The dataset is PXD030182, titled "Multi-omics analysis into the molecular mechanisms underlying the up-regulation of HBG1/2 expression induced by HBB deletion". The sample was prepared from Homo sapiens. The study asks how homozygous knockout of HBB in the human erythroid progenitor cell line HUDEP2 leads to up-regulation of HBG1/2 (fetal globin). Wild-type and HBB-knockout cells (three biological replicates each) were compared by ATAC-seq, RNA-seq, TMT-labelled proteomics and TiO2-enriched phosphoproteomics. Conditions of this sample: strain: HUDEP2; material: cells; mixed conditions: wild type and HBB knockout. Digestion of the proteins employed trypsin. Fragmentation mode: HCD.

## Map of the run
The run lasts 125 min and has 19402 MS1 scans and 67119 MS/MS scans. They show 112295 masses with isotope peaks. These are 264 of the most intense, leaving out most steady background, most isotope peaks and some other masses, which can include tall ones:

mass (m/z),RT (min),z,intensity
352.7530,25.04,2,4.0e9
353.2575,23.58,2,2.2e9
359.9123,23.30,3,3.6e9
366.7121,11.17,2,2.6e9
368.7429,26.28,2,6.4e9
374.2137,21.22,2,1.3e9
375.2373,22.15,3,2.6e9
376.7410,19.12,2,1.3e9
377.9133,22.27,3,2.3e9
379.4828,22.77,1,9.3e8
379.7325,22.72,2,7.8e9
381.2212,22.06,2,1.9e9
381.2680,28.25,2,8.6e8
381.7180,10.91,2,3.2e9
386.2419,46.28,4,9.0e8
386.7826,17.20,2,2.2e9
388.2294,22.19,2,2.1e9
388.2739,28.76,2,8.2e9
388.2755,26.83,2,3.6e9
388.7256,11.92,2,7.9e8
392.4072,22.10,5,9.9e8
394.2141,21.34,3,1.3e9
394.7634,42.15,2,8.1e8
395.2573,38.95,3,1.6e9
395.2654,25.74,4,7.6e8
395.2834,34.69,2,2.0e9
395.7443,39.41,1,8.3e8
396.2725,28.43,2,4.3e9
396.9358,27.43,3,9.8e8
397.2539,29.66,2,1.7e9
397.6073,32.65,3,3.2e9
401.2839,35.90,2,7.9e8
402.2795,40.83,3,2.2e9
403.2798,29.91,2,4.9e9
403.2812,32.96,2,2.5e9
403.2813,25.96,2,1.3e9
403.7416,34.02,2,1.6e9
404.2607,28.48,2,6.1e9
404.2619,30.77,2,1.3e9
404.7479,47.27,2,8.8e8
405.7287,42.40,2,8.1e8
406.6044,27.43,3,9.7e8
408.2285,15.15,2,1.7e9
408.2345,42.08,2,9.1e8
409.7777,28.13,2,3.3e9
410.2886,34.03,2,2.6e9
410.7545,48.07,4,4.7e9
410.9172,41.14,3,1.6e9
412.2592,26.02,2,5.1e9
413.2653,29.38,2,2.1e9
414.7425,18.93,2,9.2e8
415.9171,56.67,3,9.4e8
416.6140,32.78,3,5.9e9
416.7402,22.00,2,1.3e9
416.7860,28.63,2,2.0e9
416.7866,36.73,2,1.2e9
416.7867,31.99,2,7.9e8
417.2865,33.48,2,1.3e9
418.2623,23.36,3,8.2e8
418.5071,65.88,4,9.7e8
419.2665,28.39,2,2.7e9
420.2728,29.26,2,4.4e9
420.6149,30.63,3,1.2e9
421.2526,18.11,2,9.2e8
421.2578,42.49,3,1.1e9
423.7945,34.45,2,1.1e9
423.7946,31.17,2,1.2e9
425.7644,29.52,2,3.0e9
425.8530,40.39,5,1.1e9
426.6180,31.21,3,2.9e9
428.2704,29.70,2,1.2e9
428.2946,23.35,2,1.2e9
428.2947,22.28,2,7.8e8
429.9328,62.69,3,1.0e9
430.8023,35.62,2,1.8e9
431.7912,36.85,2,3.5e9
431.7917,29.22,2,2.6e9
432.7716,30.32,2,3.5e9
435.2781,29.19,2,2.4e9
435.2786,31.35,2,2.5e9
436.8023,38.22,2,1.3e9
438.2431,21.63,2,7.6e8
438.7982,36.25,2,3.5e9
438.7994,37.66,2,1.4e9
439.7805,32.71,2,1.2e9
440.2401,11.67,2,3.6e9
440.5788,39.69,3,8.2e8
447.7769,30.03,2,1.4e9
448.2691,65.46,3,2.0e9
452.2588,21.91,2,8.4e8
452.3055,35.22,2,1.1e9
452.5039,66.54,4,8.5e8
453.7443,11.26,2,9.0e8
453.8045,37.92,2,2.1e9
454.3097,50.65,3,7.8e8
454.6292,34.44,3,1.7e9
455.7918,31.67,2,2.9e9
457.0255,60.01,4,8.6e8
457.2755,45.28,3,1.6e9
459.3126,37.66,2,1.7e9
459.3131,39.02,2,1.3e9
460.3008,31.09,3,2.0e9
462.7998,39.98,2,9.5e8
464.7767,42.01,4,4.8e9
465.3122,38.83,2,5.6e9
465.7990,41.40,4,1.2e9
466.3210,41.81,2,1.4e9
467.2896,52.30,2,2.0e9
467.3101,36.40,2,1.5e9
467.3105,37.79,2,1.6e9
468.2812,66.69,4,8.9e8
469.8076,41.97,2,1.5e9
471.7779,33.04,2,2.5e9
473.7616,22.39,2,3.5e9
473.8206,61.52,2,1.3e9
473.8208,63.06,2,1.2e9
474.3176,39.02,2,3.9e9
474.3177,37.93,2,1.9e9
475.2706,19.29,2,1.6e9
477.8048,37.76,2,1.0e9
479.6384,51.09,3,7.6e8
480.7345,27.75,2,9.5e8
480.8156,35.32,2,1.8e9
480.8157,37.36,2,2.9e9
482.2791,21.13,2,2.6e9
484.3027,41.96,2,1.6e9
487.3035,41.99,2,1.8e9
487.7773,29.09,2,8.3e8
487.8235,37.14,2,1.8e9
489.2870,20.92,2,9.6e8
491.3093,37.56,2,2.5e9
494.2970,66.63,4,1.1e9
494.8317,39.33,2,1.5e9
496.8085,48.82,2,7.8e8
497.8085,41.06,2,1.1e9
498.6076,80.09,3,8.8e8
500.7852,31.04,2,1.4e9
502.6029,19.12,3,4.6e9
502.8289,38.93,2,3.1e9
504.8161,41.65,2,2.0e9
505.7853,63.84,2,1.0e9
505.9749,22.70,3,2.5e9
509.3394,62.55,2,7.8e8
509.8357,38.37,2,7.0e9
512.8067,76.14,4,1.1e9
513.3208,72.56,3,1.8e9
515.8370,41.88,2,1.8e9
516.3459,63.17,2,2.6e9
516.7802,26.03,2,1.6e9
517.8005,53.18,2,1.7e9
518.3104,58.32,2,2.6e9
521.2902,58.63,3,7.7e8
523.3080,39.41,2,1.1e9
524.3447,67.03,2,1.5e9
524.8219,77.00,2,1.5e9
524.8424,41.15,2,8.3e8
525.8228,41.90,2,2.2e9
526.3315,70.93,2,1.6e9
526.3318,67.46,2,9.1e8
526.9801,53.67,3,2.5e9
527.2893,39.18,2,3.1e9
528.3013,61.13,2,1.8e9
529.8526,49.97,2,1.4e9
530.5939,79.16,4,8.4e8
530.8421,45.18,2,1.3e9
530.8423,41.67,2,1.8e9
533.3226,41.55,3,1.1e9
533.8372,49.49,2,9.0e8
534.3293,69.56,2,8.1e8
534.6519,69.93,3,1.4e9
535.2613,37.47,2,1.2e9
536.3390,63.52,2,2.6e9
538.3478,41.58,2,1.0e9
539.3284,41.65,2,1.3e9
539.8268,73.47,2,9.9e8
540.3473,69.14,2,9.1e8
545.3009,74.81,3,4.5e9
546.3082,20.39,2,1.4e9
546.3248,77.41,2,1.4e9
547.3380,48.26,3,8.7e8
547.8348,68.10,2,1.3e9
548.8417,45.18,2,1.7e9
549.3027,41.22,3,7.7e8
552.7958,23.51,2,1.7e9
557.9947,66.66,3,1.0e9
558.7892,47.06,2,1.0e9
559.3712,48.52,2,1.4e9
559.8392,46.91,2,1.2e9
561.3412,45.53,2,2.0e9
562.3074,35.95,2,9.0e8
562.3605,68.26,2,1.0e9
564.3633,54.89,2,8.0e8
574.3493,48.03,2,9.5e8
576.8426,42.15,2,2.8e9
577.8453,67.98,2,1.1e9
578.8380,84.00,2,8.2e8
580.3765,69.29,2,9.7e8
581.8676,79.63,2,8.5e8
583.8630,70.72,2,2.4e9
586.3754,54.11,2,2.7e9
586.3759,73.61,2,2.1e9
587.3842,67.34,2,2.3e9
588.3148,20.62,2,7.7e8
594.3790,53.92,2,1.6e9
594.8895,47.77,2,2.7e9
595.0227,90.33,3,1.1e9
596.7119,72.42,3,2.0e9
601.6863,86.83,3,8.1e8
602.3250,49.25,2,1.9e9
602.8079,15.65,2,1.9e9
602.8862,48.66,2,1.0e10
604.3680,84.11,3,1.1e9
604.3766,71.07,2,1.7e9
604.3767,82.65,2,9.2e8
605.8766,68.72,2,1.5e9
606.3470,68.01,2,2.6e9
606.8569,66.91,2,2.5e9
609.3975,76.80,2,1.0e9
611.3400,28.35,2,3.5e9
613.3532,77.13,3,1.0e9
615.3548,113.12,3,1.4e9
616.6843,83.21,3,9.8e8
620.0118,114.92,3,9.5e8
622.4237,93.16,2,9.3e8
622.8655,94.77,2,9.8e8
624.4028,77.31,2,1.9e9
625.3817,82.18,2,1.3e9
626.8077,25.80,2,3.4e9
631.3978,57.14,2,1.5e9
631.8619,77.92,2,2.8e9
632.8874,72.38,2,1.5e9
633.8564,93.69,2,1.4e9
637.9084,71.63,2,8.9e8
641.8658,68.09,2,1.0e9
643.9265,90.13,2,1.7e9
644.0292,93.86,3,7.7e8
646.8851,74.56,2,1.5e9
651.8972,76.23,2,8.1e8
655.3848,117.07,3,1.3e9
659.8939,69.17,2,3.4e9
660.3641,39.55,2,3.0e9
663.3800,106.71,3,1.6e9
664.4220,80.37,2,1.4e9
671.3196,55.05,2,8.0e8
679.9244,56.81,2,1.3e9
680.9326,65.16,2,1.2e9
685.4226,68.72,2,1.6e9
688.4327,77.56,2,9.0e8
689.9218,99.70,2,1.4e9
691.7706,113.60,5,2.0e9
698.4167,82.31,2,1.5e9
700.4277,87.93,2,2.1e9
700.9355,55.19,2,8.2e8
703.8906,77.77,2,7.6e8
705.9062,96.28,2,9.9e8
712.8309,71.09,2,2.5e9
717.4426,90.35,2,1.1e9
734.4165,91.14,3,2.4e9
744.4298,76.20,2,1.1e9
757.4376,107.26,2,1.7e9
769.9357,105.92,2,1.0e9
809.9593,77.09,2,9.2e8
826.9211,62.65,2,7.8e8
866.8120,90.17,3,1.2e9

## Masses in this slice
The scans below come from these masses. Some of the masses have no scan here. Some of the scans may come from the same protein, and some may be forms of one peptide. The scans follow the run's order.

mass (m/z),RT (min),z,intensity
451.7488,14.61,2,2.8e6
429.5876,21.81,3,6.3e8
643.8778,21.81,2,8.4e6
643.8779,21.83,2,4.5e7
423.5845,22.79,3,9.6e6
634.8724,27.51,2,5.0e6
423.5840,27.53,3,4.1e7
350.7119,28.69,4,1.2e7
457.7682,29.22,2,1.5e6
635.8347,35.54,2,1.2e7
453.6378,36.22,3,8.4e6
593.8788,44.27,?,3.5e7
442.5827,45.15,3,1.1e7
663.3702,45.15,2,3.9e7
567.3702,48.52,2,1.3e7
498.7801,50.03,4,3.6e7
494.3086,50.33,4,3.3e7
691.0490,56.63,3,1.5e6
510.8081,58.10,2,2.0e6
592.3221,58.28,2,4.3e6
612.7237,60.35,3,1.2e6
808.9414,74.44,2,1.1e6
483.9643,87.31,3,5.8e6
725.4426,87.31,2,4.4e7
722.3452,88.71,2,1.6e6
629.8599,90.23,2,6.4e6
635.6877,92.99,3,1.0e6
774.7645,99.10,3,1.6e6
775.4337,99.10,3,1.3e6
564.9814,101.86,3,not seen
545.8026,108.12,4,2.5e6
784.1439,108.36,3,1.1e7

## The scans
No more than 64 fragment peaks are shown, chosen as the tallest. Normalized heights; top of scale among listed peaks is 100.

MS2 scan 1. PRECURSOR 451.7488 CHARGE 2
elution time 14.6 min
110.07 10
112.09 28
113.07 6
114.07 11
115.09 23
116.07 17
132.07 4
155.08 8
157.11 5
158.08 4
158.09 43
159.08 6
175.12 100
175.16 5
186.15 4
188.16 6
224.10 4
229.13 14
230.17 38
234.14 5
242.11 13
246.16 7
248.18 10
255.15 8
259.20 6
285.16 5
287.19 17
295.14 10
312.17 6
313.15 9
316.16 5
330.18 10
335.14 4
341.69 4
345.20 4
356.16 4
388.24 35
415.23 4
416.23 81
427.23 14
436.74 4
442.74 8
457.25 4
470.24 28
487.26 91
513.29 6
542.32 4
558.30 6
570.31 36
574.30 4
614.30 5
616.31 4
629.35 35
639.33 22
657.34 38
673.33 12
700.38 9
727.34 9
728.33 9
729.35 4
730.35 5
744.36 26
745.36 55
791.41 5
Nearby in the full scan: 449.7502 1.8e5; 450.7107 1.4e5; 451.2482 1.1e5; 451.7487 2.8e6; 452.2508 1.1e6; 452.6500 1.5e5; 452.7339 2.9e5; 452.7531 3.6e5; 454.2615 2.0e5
Peptide call: (tmt)-GEPGSAR
Probability: 99%
What each peak is: 175.12 (y1), 246.16 (y2), 487.26 (y5), 616.31 (y6), 287.19 (b1), 416.23 (b2), 513.29 (b3), 570.31 (b4), 657.34 (b5), 157.11 (y1-H2O), 158.09 (y1-NH3), 229.13 (y2-NH3), 316.16 (y3-NH3), 470.24 (y5-NH3), 639.33 (b5-H2O), 259.20 (a1), 388.24 (a2), 542.32 (a4), 629.35 (a5), 442.74 (prec-H2O++), 155.08 (internal-PG), 159.08 (internal-SA), 224.10 (internal-PGS-H2O), 242.11 (internal-PGS), 313.15 (internal-PGSA), 112.09 (imm(R-NH3)), 230.17 (whole tag)

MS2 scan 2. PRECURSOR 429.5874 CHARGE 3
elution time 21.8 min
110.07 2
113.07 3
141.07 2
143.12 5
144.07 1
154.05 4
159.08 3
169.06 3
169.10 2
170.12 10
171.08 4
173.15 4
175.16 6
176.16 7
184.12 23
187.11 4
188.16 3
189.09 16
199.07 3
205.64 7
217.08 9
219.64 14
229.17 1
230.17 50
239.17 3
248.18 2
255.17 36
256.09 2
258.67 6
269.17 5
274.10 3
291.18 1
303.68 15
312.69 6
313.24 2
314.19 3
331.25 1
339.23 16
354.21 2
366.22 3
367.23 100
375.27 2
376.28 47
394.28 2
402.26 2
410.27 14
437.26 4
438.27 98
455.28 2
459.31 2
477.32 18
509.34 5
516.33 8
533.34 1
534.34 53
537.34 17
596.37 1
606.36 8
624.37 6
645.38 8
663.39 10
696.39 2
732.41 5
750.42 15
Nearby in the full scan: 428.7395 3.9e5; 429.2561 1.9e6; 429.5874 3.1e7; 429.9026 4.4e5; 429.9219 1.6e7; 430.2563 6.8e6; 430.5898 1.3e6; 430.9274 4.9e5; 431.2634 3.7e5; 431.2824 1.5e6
Peptide call: (tmt)-HAVSEGTK(tmt)
Probability: 99%
What each peak is: 376.28 (y1), 477.32 (y2), 239.17 (y2++), 534.34 (y3), 663.39 (y4), 750.42 (y5), 367.23 (b1), 184.12 (b1++), 438.27 (b2), 219.64 (b2++), 537.34 (b3), 269.17 (b3++), 624.37 (b4), 312.69 (b4++), 459.31 (y2-H2O), 516.33 (y3-H2O), 258.67 (y3-H2O++), 645.38 (y4-H2O), 732.41 (y5-H2O), 606.36 (b4-H2O), 303.68 (b4-H2O++), 339.23 (a1), 410.27 (a2), 509.34 (a3), 596.37 (a4), 141.07 (internal-GT-H2O), 159.08 (internal-GT), 169.10 (internal-VS-H2O), 187.11 (internal-VS), 189.09 (internal-SE-CO), 199.07 (internal-SE-H2O), 217.08 (internal-SE), 256.09 (internal-SEG-H2O), 274.10 (internal-SEG), 110.07 (imm(H)), 230.17 (whole tag)

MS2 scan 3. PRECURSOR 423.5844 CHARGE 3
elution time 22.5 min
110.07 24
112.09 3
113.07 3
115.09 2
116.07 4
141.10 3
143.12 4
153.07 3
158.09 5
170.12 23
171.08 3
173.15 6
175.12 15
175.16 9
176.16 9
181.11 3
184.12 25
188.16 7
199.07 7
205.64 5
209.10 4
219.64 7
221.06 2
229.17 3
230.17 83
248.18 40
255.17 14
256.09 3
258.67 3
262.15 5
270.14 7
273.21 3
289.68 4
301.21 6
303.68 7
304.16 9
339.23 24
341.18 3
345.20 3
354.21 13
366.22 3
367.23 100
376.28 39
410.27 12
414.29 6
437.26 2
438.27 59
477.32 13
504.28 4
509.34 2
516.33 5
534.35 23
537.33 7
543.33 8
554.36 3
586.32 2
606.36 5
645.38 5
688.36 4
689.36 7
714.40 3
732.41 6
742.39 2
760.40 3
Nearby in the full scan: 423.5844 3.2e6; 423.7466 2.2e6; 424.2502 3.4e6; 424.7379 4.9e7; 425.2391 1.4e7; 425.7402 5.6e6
Relative to scan 2, this peptide measures about 18.01 Da lighter. Shared peaks include that scan's b1, b1++, b2, b2++, b3, y1, y2 and y3. Shifted by that mass, divided by the ion's charge: that scan's b4 to 606.36, b4++ to 303.68, y5 to 732.41.
Peptide call: (tmt)-HAVS(-h2o)EGTK(tmt)
Probability: 80%
Could also be: (tmt)-HAVSE(-h2o)GTK(tmt) (10%)
Localization is not certain.
What each peak is (first sequence): 376.28 (y1), 477.32 (y2), 534.35 (y3), 732.41 (y5), 367.23 (b1), 184.12 (b1++), 438.27 (b2), 219.64 (b2++), 537.33 (b3), 606.36 (b4), 303.68 (b4++), 516.33 (y3-H2O), 258.67 (y3-H2O++), 645.38 (y4-H2O), 714.40 (y5-H2O), 339.23 (a1), 410.27 (a2), 509.34 (a3), 171.08 (internal-S(-h2o)E-CO), 199.07 (internal-S(-h2o)E), 256.09 (internal-S(-h2o)EG), 110.07 (imm(H)), 230.17 (whole tag)

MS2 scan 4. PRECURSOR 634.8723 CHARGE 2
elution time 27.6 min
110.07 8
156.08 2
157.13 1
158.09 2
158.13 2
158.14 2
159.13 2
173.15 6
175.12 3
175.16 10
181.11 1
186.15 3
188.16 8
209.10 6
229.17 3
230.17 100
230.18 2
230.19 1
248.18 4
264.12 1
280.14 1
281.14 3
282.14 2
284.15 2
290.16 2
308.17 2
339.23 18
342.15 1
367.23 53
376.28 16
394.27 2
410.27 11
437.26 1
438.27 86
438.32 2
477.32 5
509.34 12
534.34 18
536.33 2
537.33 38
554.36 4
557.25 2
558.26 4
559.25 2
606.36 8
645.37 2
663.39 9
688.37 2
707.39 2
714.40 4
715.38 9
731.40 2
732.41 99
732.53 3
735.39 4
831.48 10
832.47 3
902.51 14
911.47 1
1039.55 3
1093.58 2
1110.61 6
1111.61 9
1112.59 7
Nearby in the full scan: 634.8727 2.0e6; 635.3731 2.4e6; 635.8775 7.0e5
Relative to scan 2, the neutral mass is about 18.01 Da lighter. Recurring here: that scan's b1, b2, b3, y1, y2, y3 and y4. Shifted by that mass: scan 2's b4 to 606.36, y5 to 732.41.
Peptide call: (tmt)-HAVS(-h2o)EGTK(tmt)
Probability: 90%
What each peak is: 376.28 (y1), 477.32 (y2), 534.34 (y3), 663.39 (y4), 732.41 (y5), 831.48 (y6), 902.51 (y7), 367.23 (b1), 438.27 (b2), 537.33 (b3), 606.36 (b4), 645.37 (y4-H2O), 714.40 (y5-H2O), 715.38 (y5-NH3), 339.23 (a1), 410.27 (a2), 509.34 (a3), 110.07 (imm(H)), 230.17 (whole tag)

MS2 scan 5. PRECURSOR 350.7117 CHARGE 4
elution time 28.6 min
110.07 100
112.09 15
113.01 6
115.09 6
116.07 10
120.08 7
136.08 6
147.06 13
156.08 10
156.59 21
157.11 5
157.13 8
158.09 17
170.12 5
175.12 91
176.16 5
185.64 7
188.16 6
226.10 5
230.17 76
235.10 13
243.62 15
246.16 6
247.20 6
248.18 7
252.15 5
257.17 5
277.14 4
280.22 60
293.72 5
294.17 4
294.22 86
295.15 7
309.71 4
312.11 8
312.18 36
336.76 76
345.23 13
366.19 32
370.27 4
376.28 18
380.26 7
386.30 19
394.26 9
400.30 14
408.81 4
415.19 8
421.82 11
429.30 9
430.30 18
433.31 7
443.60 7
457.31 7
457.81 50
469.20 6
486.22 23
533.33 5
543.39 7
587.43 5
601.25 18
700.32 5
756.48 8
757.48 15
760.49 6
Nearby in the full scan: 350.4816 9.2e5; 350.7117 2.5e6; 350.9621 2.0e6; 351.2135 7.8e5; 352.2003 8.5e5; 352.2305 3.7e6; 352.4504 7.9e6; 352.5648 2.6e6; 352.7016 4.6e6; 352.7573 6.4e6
Peptide call: [+229.1629]-K[+229.1629]LVDC[+71.0371]HR
Probability: 90%
What each peak is: 175.12 (y1), 312.18 (y2), 156.59 (y2++), 486.22 (y3), 243.62 (y3++), 601.25 (y4), 700.32 (y5), 587.43 (b1), 294.22 (b1++), 400.30 (b3++), 457.81 (b4++), 157.11 (y1-H2O), 158.09 (y1-NH3), 295.15 (y2-NH3), 469.20 (y3-NH3), 235.10 (y3-NH3++), 312.11 (internal-C[+71.0371]H), 110.07 (imm(H)), 112.09 (imm(R-NH3)), 230.17 (whole tag)

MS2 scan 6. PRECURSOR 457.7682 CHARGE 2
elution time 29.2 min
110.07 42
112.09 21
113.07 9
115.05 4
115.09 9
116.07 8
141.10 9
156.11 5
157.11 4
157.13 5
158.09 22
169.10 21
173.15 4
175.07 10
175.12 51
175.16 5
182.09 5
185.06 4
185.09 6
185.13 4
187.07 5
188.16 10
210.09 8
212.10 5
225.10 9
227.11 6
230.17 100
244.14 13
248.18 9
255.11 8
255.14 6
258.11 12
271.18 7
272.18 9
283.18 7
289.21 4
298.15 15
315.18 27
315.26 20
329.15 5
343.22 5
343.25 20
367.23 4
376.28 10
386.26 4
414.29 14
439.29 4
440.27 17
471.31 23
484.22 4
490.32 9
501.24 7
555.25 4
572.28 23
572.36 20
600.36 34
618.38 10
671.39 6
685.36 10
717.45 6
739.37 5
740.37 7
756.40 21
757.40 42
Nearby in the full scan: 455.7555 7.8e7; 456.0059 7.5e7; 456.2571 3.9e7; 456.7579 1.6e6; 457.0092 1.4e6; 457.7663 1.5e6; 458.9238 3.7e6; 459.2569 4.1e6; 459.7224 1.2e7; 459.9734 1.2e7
Peptide call: (tmt)-IAGEAS(-h2o)R
Probability: 90%
What each peak is: 175.12 (y1), 244.14 (y2), 315.18 (y3), 501.24 (y5), 572.28 (y6), 343.25 (b1), 414.29 (b2), 471.31 (b3), 600.36 (b4), 671.39 (b5), 157.11 (y1-H2O), 158.09 (y1-NH3), 227.11 (y2-NH3), 298.15 (y3-NH3), 484.22 (y5-NH3), 555.25 (y6-NH3), 315.26 (a1), 572.36 (a4), 258.11 (internal-AGE), 329.15 (internal-AGEA), 112.09 (imm(R-NH3)), 230.17 (whole tag)

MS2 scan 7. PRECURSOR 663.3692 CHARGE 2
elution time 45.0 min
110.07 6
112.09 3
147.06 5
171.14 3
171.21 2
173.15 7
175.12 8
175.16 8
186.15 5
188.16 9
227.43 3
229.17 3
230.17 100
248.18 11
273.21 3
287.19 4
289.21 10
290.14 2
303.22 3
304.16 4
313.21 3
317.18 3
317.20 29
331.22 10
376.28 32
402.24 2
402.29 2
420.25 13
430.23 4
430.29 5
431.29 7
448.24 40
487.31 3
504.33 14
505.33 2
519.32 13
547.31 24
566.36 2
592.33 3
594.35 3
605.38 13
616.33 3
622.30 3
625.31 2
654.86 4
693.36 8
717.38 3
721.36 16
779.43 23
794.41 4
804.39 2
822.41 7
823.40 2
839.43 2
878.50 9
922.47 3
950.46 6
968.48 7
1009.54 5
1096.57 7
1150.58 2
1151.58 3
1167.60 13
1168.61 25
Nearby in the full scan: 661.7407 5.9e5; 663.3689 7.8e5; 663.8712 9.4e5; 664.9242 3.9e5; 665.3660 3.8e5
Peptide call: [+229.1629]-SMVC[+71.0371]TQK[+229.1629]
Probability: 90%
What each peak is: 376.28 (y1), 504.33 (y2), 605.38 (y3), 779.43 (y4), 878.50 (y5), 1009.54 (y6), 317.20 (b1), 448.24 (b2), 547.31 (b3), 721.36 (b4), 822.41 (b5), 950.46 (b6), 487.31 (y2-NH3), 430.23 (b2-H2O), 289.21 (a1), 420.25 (a2), 519.32 (a3), 693.36 (a4), 794.41 (a5), 922.47 (a6), 654.86 (prec-NH3++), 230.17 (whole tag)

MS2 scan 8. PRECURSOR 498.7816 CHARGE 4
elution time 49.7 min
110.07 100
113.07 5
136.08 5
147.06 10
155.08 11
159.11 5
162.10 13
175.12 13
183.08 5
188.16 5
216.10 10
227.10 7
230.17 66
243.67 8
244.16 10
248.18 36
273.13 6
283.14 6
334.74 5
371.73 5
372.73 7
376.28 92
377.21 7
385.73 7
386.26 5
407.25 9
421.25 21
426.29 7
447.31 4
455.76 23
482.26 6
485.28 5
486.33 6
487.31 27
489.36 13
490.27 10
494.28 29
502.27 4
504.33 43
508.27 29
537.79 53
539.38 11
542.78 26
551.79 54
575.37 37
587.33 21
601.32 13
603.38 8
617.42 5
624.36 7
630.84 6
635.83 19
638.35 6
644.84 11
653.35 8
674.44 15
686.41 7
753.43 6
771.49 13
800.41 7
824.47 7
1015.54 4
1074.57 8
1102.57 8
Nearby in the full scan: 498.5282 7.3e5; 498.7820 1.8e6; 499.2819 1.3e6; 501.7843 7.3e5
Peptide call: (tmt)-M(ox)LLHSEQHPGQLK(tmt)
Probability: 99%
What each peak is: 376.28 (y1), 489.36 (y2), 617.42 (y3), 674.44 (y4), 771.49 (y5), 377.21 (b1), 603.38 (b3), 542.78 (b7++), 426.29 (b2-CH4SO), 539.38 (b3-CH4SO), 800.41 (b12-NH3++), 283.14 (internal-PGQ), 110.07 (imm(H)), 230.17 (whole tag)

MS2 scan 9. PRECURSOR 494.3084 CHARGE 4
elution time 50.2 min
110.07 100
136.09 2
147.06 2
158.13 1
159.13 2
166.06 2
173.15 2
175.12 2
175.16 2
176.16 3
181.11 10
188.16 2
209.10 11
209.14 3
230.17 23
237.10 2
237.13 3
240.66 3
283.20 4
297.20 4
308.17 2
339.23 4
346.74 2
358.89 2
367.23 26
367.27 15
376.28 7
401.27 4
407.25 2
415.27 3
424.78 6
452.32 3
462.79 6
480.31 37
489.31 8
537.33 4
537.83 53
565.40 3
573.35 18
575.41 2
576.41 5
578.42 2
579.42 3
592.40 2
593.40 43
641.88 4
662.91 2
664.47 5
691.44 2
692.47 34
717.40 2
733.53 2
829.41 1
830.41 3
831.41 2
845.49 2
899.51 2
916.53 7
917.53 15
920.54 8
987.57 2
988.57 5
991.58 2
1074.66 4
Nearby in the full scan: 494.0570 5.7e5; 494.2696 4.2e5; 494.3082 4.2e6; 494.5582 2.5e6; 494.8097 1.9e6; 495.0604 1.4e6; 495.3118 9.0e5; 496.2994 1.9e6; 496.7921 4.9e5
Peptide call: (tmt)-HLLVHAPEDK(tmt)K(tmt)
Probability: 99%
What each peak is: 376.28 (y1), 733.53 (y2), 367.27 (y2++), 424.78 (y3++), 489.31 (y4++), 1074.66 (y5), 537.83 (y5++), 358.89 (y5+++), 573.35 (y6++), 641.88 (y7++), 367.23 (b1), 480.31 (b2), 240.66 (b2++), 593.40 (b3), 297.20 (b3++), 692.47 (b4), 346.74 (b4++), 415.27 (b5++), 339.23 (a1), 452.32 (a2), 565.40 (a3), 664.47 (a4), 181.11 (internal-HA-CO), 209.10 (internal-HA), 209.14 (internal-VH-CO), 237.13 (internal-VH), 308.17 (internal-VHA), 110.07 (imm(H)), 230.17 (whole tag)

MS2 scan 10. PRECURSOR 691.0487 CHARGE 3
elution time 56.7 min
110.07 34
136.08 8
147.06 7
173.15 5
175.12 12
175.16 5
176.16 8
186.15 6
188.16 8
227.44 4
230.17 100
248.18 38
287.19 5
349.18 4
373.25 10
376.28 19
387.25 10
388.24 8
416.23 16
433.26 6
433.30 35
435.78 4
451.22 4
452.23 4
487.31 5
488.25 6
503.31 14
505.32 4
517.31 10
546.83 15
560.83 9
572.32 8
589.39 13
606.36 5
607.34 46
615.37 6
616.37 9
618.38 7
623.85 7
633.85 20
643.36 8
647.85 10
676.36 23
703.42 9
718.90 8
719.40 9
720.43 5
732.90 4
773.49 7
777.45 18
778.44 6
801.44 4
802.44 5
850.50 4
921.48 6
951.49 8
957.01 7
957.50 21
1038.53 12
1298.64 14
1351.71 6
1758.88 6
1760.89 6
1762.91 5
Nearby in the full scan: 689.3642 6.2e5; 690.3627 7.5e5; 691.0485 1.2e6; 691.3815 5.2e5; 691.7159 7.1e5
Peptide call: [+229.1629]-GEK[+229.1629]PYSC[+71.0371]GIC[+71.0371]GK[+229.1629]
Probability: 90%
What each peak is: 376.28 (y1), 433.30 (y2), 607.34 (y3), 720.43 (y4), 777.45 (y5), 951.49 (y6), 1038.53 (y7), 1298.64 (y9), 287.19 (b1), 416.23 (b2), 773.49 (b3), 387.25 (b3++), 435.78 (b4++), 517.31 (b5++), 560.83 (b6++), 647.85 (b7++), 1351.71 (b8), 676.36 (b8++), 732.90 (b9++), 388.24 (a2), 136.08 (imm(Y)), 230.17 (whole tag)

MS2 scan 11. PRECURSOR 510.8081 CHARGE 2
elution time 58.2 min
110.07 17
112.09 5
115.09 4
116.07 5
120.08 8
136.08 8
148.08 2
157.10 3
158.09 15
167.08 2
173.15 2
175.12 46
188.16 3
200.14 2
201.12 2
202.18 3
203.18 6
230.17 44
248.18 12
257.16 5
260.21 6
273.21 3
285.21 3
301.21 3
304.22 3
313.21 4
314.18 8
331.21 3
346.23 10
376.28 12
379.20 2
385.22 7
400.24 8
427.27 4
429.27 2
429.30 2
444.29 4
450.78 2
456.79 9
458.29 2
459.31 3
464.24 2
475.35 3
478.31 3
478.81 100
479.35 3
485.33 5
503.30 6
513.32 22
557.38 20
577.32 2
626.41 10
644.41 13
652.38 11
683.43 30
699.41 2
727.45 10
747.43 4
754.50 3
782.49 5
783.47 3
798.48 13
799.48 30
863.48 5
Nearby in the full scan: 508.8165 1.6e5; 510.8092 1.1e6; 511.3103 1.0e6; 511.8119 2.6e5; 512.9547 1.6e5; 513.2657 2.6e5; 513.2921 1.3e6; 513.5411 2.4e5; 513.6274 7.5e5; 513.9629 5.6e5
Peptide call: (tmt)-M(ox)SILGVR
Probability: 99%
What each peak is: 175.12 (y1), 331.21 (y3), 444.29 (y4), 557.38 (y5), 644.41 (y6), 464.24 (b2), 577.32 (b3), 747.43 (b5), 158.09 (y1-NH3), 257.16 (y2-NH3), 314.18 (y3-NH3), 427.27 (y4-NH3), 400.24 (b2-CH4SO), 513.32 (b3-CH4SO), 626.41 (b4-CH4SO), 683.43 (b5-CH4SO), 478.81 (prec-CH4SO++), 112.09 (imm(R-NH3)), 230.17 (whole tag)

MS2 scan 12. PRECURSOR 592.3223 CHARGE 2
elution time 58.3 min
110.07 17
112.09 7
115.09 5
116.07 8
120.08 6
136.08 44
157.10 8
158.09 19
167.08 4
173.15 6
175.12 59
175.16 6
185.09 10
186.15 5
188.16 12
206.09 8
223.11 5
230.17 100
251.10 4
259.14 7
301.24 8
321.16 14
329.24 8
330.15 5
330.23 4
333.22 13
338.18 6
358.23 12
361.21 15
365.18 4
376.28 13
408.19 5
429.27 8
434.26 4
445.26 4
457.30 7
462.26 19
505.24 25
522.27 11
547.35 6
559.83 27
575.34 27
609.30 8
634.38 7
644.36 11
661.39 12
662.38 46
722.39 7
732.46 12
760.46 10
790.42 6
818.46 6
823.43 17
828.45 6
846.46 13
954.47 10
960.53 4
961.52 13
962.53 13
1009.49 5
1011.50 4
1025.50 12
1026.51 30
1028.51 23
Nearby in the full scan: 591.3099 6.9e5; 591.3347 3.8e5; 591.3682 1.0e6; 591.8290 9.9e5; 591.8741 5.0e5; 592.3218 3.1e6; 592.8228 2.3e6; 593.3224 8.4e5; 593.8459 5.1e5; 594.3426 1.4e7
Peptide call: (tmt)-MTLSPSYR
Probability: 99%
What each peak is: 175.12 (y1), 338.18 (y2), 522.27 (y4), 609.30 (y5), 722.39 (y6), 823.43 (y7), 361.21 (b1), 462.26 (b2), 575.34 (b3), 662.38 (b4), 846.46 (b6), 158.09 (y1-NH3), 321.16 (y2-NH3), 408.19 (y3-NH3), 505.24 (y4-NH3), 644.36 (b4-H2O), 828.45 (b6-H2O), 333.22 (a1), 434.26 (a2), 547.35 (a3), 634.38 (a4), 818.46 (a6), 157.10 (internal-SP-CO), 167.08 (internal-SP-H2O), 185.09 (internal-SP), 223.11 (internal-SY-CO), 251.10 (internal-SY), 112.09 (imm(R-NH3)), 136.08 (imm(Y)), 230.17 (whole tag)

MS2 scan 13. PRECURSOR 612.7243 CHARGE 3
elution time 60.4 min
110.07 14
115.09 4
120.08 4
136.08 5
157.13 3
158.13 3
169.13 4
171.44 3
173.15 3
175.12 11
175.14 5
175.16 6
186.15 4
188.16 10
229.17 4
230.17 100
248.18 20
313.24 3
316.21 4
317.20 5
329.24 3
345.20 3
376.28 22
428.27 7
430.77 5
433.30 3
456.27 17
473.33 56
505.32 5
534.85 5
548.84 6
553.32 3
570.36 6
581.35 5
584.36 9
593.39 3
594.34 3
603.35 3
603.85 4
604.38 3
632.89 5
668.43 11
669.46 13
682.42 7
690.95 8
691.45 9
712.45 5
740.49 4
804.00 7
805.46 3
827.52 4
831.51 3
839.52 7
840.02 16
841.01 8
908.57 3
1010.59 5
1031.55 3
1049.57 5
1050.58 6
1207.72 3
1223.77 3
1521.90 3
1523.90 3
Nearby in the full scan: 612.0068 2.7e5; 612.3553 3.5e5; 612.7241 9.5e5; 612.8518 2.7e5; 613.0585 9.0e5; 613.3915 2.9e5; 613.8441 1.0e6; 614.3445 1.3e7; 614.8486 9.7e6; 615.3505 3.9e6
Peptide call: (tmt)-PEPVK(tmt)SAPVPK(tmt)
Probability: 99%
What each peak is: 376.28 (y1), 473.33 (y2), 669.46 (y4), 740.49 (y5), 827.52 (y6), 690.95 (y9++), 456.27 (b2), 553.32 (b3), 548.84 (b6++), 584.36 (b7++), 632.89 (b8++), 682.42 (b9++), 428.27 (a2), 712.45 (internal-PVK(tmt)SA), 230.17 (whole tag), 691.45 (y9++ isotope)

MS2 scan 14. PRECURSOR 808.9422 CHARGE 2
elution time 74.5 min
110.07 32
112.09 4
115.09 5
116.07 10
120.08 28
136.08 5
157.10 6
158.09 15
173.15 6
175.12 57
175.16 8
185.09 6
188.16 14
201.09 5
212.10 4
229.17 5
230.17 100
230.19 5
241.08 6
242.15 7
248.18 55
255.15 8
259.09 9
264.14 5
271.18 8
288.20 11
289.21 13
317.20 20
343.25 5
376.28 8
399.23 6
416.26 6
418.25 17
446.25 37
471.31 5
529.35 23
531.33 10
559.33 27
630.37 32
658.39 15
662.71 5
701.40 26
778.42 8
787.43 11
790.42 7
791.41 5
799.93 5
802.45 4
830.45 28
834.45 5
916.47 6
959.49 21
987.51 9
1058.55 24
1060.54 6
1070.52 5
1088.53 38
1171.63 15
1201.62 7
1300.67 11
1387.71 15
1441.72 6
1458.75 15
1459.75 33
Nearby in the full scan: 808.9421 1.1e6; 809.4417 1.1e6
Peptide call: (tmt)-SELAAEEEIQLR
Probability: 99%
What each peak is: 175.12 (y1), 288.20 (y2), 416.26 (y3), 529.35 (y4), 658.39 (y5), 787.43 (y6), 916.47 (y7), 987.51 (y8), 1058.55 (y9), 1171.63 (y10), 1300.67 (y11), 317.20 (b1), 446.25 (b2), 559.33 (b3), 630.37 (b4), 701.40 (b5), 830.45 (b6), 959.49 (b7), 1088.53 (b8), 1201.62 (b9), 158.09 (y1-NH3), 271.18 (y2-NH3), 399.23 (y3-NH3), 1070.52 (b8-H2O), 289.21 (a1), 418.25 (a2), 531.33 (a3), 802.45 (a6), 1060.54 (a8), 799.93 (prec-H2O++), 201.09 (internal-AE), 241.08 (internal-EE-H2O), 242.15 (internal-IQ), 259.09 (internal-EE), 112.09 (imm(R-NH3)), 230.17 (whole tag)

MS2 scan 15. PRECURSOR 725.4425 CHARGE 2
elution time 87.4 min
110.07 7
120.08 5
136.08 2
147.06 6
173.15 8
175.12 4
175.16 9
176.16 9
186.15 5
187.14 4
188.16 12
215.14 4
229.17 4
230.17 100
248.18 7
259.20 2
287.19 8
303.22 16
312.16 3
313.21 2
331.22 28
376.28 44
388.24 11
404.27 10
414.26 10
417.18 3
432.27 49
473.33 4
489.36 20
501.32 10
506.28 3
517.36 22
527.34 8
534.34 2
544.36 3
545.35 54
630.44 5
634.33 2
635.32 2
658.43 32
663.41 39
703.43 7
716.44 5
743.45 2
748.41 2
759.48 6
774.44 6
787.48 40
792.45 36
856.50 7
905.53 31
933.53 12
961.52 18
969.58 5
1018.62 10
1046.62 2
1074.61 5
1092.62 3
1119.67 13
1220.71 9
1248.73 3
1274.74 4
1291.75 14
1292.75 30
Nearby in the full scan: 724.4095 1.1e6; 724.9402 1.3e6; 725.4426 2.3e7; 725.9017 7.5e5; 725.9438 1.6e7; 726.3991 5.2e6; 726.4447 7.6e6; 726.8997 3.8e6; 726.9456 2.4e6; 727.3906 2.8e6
Peptide call: [+229.1629]-TTIIEC[+71.0371]LK[+229.1629]
Probability: 90%
What each peak is: 376.28 (y1), 489.36 (y2), 663.41 (y3), 792.45 (y4), 905.53 (y5), 1018.62 (y6), 1119.67 (y7), 331.22 (b1), 432.27 (b2), 545.35 (b3), 658.43 (b4), 787.48 (b5), 961.52 (b6), 1074.61 (b7), 774.44 (y4-H2O), 414.26 (b2-H2O), 527.34 (b3-H2O), 303.22 (a1), 404.27 (a2), 517.36 (a3), 630.44 (a4), 759.48 (a5), 933.53 (a6), 1046.62 (a7), 716.44 (prec-H2O++), 187.14 (internal-TI-CO), 215.14 (internal-TI), 417.18 (internal-IEC[+71.0371]), 230.17 (whole tag)

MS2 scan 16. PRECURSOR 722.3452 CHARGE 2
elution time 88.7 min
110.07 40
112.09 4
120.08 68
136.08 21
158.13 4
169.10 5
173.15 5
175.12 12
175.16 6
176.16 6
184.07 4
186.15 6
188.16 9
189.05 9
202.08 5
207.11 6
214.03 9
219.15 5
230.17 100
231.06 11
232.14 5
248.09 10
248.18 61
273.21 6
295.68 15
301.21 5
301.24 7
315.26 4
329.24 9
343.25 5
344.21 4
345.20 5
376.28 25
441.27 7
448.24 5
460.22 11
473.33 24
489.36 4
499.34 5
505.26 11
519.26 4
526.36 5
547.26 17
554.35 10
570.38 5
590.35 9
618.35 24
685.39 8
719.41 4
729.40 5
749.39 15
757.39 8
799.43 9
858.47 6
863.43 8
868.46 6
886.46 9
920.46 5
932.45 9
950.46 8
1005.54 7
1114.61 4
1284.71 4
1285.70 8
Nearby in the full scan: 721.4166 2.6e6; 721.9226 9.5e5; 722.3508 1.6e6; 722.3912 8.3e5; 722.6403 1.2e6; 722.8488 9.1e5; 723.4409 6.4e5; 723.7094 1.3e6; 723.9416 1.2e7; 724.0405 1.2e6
Peptide call: (tmt)-AM(ox)GIMNSFVND
Probability: 99%
What each peak is: 248.09 (y2), 301.21 (b1), 448.24 (b2), 505.26 (b3), 618.35 (b4), 749.39 (b5), 863.43 (b6), 950.46 (b7), 231.06 (y2-NH3), 441.27 (b3-CH4SO), 554.35 (b4-CH4SO), 685.39 (b5-CH4SO), 799.43 (b6-CH4SO), 886.46 (b7-CH4SO), 932.45 (b7-H2O), 273.21 (a1), 590.35 (a4), 120.08 (imm(F)), 230.17 (whole tag)

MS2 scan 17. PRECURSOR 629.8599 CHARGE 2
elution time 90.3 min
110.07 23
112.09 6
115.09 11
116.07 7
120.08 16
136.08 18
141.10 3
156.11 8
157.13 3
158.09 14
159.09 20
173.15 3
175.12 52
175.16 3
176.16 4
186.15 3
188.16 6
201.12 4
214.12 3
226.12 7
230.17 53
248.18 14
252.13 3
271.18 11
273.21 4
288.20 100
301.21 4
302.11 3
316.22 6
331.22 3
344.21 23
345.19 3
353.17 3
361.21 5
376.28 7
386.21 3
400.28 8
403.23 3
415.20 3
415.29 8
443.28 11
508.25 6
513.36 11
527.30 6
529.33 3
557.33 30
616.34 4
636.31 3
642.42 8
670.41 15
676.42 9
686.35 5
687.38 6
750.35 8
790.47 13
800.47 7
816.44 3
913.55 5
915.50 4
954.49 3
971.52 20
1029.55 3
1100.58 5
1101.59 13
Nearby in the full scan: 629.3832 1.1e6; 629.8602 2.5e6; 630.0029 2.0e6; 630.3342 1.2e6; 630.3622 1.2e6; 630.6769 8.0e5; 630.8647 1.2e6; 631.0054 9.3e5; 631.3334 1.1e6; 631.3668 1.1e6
Peptide call: (tmt)-NVNLWDLR
Probability: 99%
What each peak is: 175.12 (y1), 288.20 (y2), 403.23 (y3), 816.44 (y6), 915.50 (y7), 344.21 (b1), 443.28 (b2), 557.33 (b3), 670.41 (b4), 971.52 (b6), 158.09 (y1-NH3), 271.18 (y2-NH3), 386.21 (y3-NH3), 954.49 (b6-NH3), 316.22 (a1), 415.29 (a2), 529.33 (a3), 642.42 (a4), 214.12 (internal-VN), 302.11 (internal-WD), 415.20 (internal-LWD), 112.09 (imm(R-NH3)), 159.09 (imm(W)), 230.17 (whole tag)

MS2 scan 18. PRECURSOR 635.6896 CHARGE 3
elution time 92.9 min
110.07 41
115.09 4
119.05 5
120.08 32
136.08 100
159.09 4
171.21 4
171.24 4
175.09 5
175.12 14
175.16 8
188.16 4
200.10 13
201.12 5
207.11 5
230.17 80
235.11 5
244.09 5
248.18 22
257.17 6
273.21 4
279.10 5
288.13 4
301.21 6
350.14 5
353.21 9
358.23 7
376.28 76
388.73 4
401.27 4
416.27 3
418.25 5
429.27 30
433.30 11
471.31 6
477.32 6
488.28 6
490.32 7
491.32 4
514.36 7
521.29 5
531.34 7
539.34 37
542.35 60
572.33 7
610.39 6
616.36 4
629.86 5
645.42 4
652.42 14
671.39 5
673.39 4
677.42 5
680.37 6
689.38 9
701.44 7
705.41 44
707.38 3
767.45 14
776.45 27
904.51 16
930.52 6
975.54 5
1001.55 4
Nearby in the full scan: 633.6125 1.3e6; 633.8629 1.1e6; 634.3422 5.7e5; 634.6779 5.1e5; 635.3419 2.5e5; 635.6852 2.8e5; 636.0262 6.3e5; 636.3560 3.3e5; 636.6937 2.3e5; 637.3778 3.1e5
Peptide call: (tmt)-AQLYAQAYDLYK(tmt)
Probability: 99%
What each peak is: 376.28 (y1), 539.34 (y2), 652.42 (y3), 767.45 (y4), 930.52 (y5), 1001.55 (y6), 301.21 (b1), 429.27 (b2), 542.35 (b3), 705.41 (b4), 776.45 (b5), 904.51 (b6), 975.54 (b7), 273.21 (a1), 401.27 (a2), 514.36 (a3), 677.42 (a4), 200.10 (internal-AQ), 207.11 (internal-YA-CO), 235.11 (internal-YA), 279.10 (internal-YD), 350.14 (internal-AYD), 136.08 (imm(Y)), 230.17 (whole tag)

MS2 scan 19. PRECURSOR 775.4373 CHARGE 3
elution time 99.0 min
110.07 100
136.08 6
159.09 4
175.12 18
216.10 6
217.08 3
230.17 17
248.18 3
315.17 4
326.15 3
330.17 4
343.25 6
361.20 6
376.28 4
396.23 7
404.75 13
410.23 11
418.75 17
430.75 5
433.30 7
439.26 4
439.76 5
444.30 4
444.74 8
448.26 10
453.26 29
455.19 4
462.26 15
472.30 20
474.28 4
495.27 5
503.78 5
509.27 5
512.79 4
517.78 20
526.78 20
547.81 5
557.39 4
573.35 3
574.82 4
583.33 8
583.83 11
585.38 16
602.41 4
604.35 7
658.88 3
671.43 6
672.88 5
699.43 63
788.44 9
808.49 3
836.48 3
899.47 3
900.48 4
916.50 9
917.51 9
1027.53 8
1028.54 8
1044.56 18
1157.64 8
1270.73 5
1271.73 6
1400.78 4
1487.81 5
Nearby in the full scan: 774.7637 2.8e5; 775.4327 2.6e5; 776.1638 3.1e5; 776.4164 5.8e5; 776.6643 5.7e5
Peptide call: (tmt)-LELNHSELIQQSQVLWR selected as M+2
Probability: 99%
What each peak is: 175.12 (y1), 361.20 (y2), 474.28 (y3), 573.35 (y4), 788.44 (y6), 916.50 (y7), 1044.56 (y8), 1157.64 (y9), 1270.73 (y10), 343.25 (b1), 472.30 (b2), 585.38 (b3), 699.43 (b4), 836.48 (b5), 418.75 (b5++), 462.26 (b6++), 526.78 (b7++), 583.33 (b8++), 899.47 (y7-NH3), 1027.53 (y8-NH3), 410.23 (b5-NH3++), 453.26 (b6-H2O++), 517.78 (b7-H2O++), 574.82 (b8-NH3++), 444.30 (a2), 557.39 (a3), 671.43 (a4), 808.49 (a5), 216.10 (internal-QS), 217.08 (internal-SE), 315.17 (internal-SQV), 330.17 (internal-SEL), 110.07 (imm(H)), 159.09 (imm(W)), 230.17 (whole tag), 583.83 (b8++ isotope), 900.48 (y7-NH3 isotope), 917.51 (y7 isotope), 1028.54 (y8-NH3 isotope), 1271.73 (y10 isotope)

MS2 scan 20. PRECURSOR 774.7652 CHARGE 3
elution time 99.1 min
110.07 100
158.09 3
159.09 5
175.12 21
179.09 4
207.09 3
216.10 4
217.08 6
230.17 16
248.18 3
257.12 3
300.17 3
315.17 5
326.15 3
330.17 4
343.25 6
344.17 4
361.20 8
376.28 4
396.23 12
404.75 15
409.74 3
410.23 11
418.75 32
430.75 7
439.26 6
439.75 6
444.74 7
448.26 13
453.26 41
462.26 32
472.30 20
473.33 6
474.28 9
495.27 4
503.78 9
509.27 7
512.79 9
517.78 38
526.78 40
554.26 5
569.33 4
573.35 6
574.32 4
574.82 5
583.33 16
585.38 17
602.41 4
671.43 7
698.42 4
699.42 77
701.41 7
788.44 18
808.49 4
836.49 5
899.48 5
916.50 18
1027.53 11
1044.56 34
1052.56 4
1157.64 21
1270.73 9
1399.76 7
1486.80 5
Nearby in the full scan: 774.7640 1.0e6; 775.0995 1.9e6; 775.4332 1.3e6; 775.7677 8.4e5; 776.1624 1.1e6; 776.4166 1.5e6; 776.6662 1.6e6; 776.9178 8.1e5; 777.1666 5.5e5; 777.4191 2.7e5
Peptide call: (tmt)-LELNHSELIQQSQVLWR
Probability: 99%
What each peak is: 175.12 (y1), 361.20 (y2), 474.28 (y3), 573.35 (y4), 701.41 (y5), 788.44 (y6), 916.50 (y7), 1044.56 (y8), 1157.64 (y9), 1270.73 (y10), 1399.76 (y11), 1486.80 (y12), 343.25 (b1), 472.30 (b2), 585.38 (b3), 699.42 (b4), 836.49 (b5), 418.75 (b5++), 462.26 (b6++), 1052.56 (b7), 526.78 (b7++), 583.33 (b8++), 158.09 (y1-NH3), 344.17 (y2-NH3), 899.48 (y7-NH3), 1027.53 (y8-NH3), 409.74 (b5-H2O++), 410.23 (b5-NH3++), 453.26 (b6-H2O++), 517.78 (b7-H2O++), 574.32 (b8-H2O++), 574.82 (b8-NH3++), 671.43 (a4), 808.49 (a5), 216.10 (internal-QS), 217.08 (internal-SE), 257.12 (internal-QQ), 300.17 (internal-LW), 315.17 (internal-SQV), 330.17 (internal-SEL), 110.07 (imm(H)), 159.09 (imm(W)), 230.17 (whole tag)

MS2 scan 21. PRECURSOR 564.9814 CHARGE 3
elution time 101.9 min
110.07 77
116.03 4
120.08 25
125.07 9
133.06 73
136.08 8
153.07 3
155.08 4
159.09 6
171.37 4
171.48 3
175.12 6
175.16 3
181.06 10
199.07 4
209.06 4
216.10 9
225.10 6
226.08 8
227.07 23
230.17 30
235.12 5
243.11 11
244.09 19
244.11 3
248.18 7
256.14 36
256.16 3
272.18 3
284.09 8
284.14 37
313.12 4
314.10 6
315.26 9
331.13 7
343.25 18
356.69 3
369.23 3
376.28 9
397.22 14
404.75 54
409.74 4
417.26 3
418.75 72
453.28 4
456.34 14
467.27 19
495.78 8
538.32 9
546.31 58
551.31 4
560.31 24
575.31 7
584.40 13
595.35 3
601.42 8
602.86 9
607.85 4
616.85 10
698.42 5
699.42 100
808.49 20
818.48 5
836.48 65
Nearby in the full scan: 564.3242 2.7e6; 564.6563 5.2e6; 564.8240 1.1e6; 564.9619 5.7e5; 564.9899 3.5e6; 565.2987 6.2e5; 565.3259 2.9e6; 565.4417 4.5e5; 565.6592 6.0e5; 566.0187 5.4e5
Peptide call: (tmt)-LLQDHPWLLSQN
Probability: 99%
What each peak is: 133.06 (y1), 343.25 (b1), 456.34 (b2), 584.40 (b3), 699.42 (b4), 836.48 (b5), 418.75 (b5++), 467.27 (b6++), 560.31 (b7++), 616.85 (b8++), 116.03 (y1-NH3), 243.11 (y2-H2O), 244.09 (y2-NH3), 331.13 (y3-NH3), 818.48 (b5-H2O), 409.74 (b5-H2O++), 551.31 (b7-H2O++), 607.85 (b8-H2O++), 315.26 (a1), 808.49 (a5), 216.10 (internal-SQ), 235.12 (internal-HP), 256.14 (internal-PW-CO), 284.14 (internal-PW), 397.22 (internal-PWL), 110.07 (imm(H)), 159.09 (imm(W)), 230.17 (whole tag)

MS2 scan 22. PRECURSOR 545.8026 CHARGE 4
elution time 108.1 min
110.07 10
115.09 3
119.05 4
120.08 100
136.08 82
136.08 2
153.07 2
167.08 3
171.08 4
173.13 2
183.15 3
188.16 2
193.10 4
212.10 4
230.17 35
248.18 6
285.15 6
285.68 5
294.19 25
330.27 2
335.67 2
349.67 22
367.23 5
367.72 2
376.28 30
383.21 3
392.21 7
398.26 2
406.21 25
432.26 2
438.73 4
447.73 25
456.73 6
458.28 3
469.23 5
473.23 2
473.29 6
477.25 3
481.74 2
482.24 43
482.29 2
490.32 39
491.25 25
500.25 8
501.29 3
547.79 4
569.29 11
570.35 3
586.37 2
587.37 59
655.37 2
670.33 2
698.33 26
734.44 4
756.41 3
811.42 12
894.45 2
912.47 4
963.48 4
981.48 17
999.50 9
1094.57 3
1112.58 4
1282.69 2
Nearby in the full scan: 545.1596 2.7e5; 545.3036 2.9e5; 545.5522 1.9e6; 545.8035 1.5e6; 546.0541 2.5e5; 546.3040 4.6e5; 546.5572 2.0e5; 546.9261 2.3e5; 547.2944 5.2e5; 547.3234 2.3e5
Peptide call: (tmt)-HSDELTSLLGYFPNK(tmt) selected as M+1
Probability: 99%
What each peak is: 376.28 (y1), 490.32 (y2), 587.37 (y3), 294.19 (y3++), 734.44 (y4), 367.72 (y4++), 367.23 (b1), 569.29 (b3), 285.15 (b3++), 698.33 (b4), 349.67 (b4++), 811.42 (b5), 406.21 (b5++), 912.47 (b6), 456.73 (b6++), 999.50 (b7), 500.25 (b7++), 1112.58 (b8), 1282.69 (b10), 473.29 (y2-NH3), 570.35 (y3-NH3), 285.68 (y3-NH3++), 894.45 (b6-H2O), 447.73 (b6-H2O++), 981.48 (b7-H2O), 491.25 (b7-H2O++), 1094.57 (b8-H2O), 547.79 (b8-H2O++), 670.33 (a4), 212.10 (internal-PN), 110.07 (imm(H)), 120.08 (imm(F)), 136.08 (imm(Y)), 230.17 (whole tag)

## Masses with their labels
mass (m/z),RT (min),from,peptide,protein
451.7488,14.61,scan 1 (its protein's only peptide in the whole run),(tmt)-GEPGSAR,MIR1-1HG (or a close relative) (rests on one peptide)
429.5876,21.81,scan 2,(tmt)-HAVSEGTK(tmt),H2BC14 (or a close relative)
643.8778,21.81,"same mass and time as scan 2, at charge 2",(tmt)-HAVSEGTK(tmt),H2BC14 (or a close relative)
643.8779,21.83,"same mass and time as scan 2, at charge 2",(tmt)-HAVSEGTK(tmt),H2BC14 (or a close relative)
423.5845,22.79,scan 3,(tmt)-HAVS(-h2o)EGTK(tmt) (site uncertain),H2BC14 (or a close relative)
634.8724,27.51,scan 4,(tmt)-HAVS(-h2o)EGTK(tmt),H2BC14 (or a close relative)
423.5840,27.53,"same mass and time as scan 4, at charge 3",(tmt)-HAVS(-h2o)EGTK(tmt),H2BC14 (or a close relative)
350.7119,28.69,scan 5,[+229.1629]-K[+229.1629]LVDC[+71.0371]HR,RAD50
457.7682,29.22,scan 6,(tmt)-IAGEAS(-h2o)R,H2BC14 (or a close relative)
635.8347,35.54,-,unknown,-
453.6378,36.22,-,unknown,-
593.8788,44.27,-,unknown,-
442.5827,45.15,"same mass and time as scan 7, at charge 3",[+229.1629]-SMVC[+71.0371]TQK[+229.1629],RAD50
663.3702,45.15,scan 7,[+229.1629]-SMVC[+71.0371]TQK[+229.1629],RAD50
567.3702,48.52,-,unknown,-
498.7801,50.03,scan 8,(tmt)-M(ox)LLHSEQHPGQLK(tmt),PYCR1
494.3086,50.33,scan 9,(tmt)-HLLVHAPEDK(tmt)K(tmt),ACLY
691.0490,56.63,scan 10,[+229.1629]-GEK[+229.1629]PYSC[+71.0371]GIC[+71.0371]GK[+229.1629],ZBTB24
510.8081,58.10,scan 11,(tmt)-M(ox)SILGVR,RAD50
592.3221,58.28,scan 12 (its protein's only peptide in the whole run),(tmt)-MTLSPSYR,RPUSD4 (rests on one peptide)
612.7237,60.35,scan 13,(tmt)-PEPVK(tmt)SAPVPK(tmt),H2BC14
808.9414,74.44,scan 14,(tmt)-SELAAEEEIQLR,ZBTB24
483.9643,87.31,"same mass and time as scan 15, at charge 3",[+229.1629]-TTIIEC[+71.0371]LK[+229.1629],RAD50
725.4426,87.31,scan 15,[+229.1629]-TTIIEC[+71.0371]LK[+229.1629],RAD50
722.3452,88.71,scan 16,(tmt)-AM(ox)GIMNSFVND,H2BC14 (or a close relative)
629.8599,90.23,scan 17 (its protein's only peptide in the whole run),(tmt)-NVNLWDLR,FBXW9 (rests on one peptide)
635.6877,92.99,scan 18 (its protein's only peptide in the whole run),(tmt)-AQLYAQAYDLYK(tmt),TMEM260 (rests on one peptide)
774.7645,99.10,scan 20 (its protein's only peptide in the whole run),(tmt)-LELNHSELIQQSQVLWR,TRIM68 (rests on one peptide)
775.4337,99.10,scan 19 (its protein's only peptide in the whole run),(tmt)-LELNHSELIQQSQVLWR selected as M+2,TRIM68 (rests on one peptide)
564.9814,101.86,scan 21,(tmt)-LLQDHPWLLSQN,ACLY
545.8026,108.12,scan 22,(tmt)-HSDELTSLLGYFPNK(tmt) selected as M+1,RAD50
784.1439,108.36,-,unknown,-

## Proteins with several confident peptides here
- Scans 2, 3, 4, 6, 13 and 16: 4 peptides of Histone H2B type 1-M (H2BC14, Q99879). These scans cover residues 2-12, 59-69, 74-80 and 110-117 of its 126 residues. 3 of the peptides could also come from a close relative.
- Scans 5, 7, 11, 15 and 22: 5 peptides of DNA repair protein RAD50 (RAD50, Q92878). These scans cover residues 7-13, 43-50, 99-105, 321-327 and 559-573 of its 1312 residues.
- Scans 9 and 21: 2 peptides of ATP-citrate synthase (ACLY, P53396). These scans cover residues 43-54 and 168-178 of its 1101 residues.
- Scans 10 and 14: 2 peptides of Zinc finger and BTB domain-containing protein 24 (ZBTB24, O43167). These scans cover residues 176-187 and 458-469 of its 697 residues.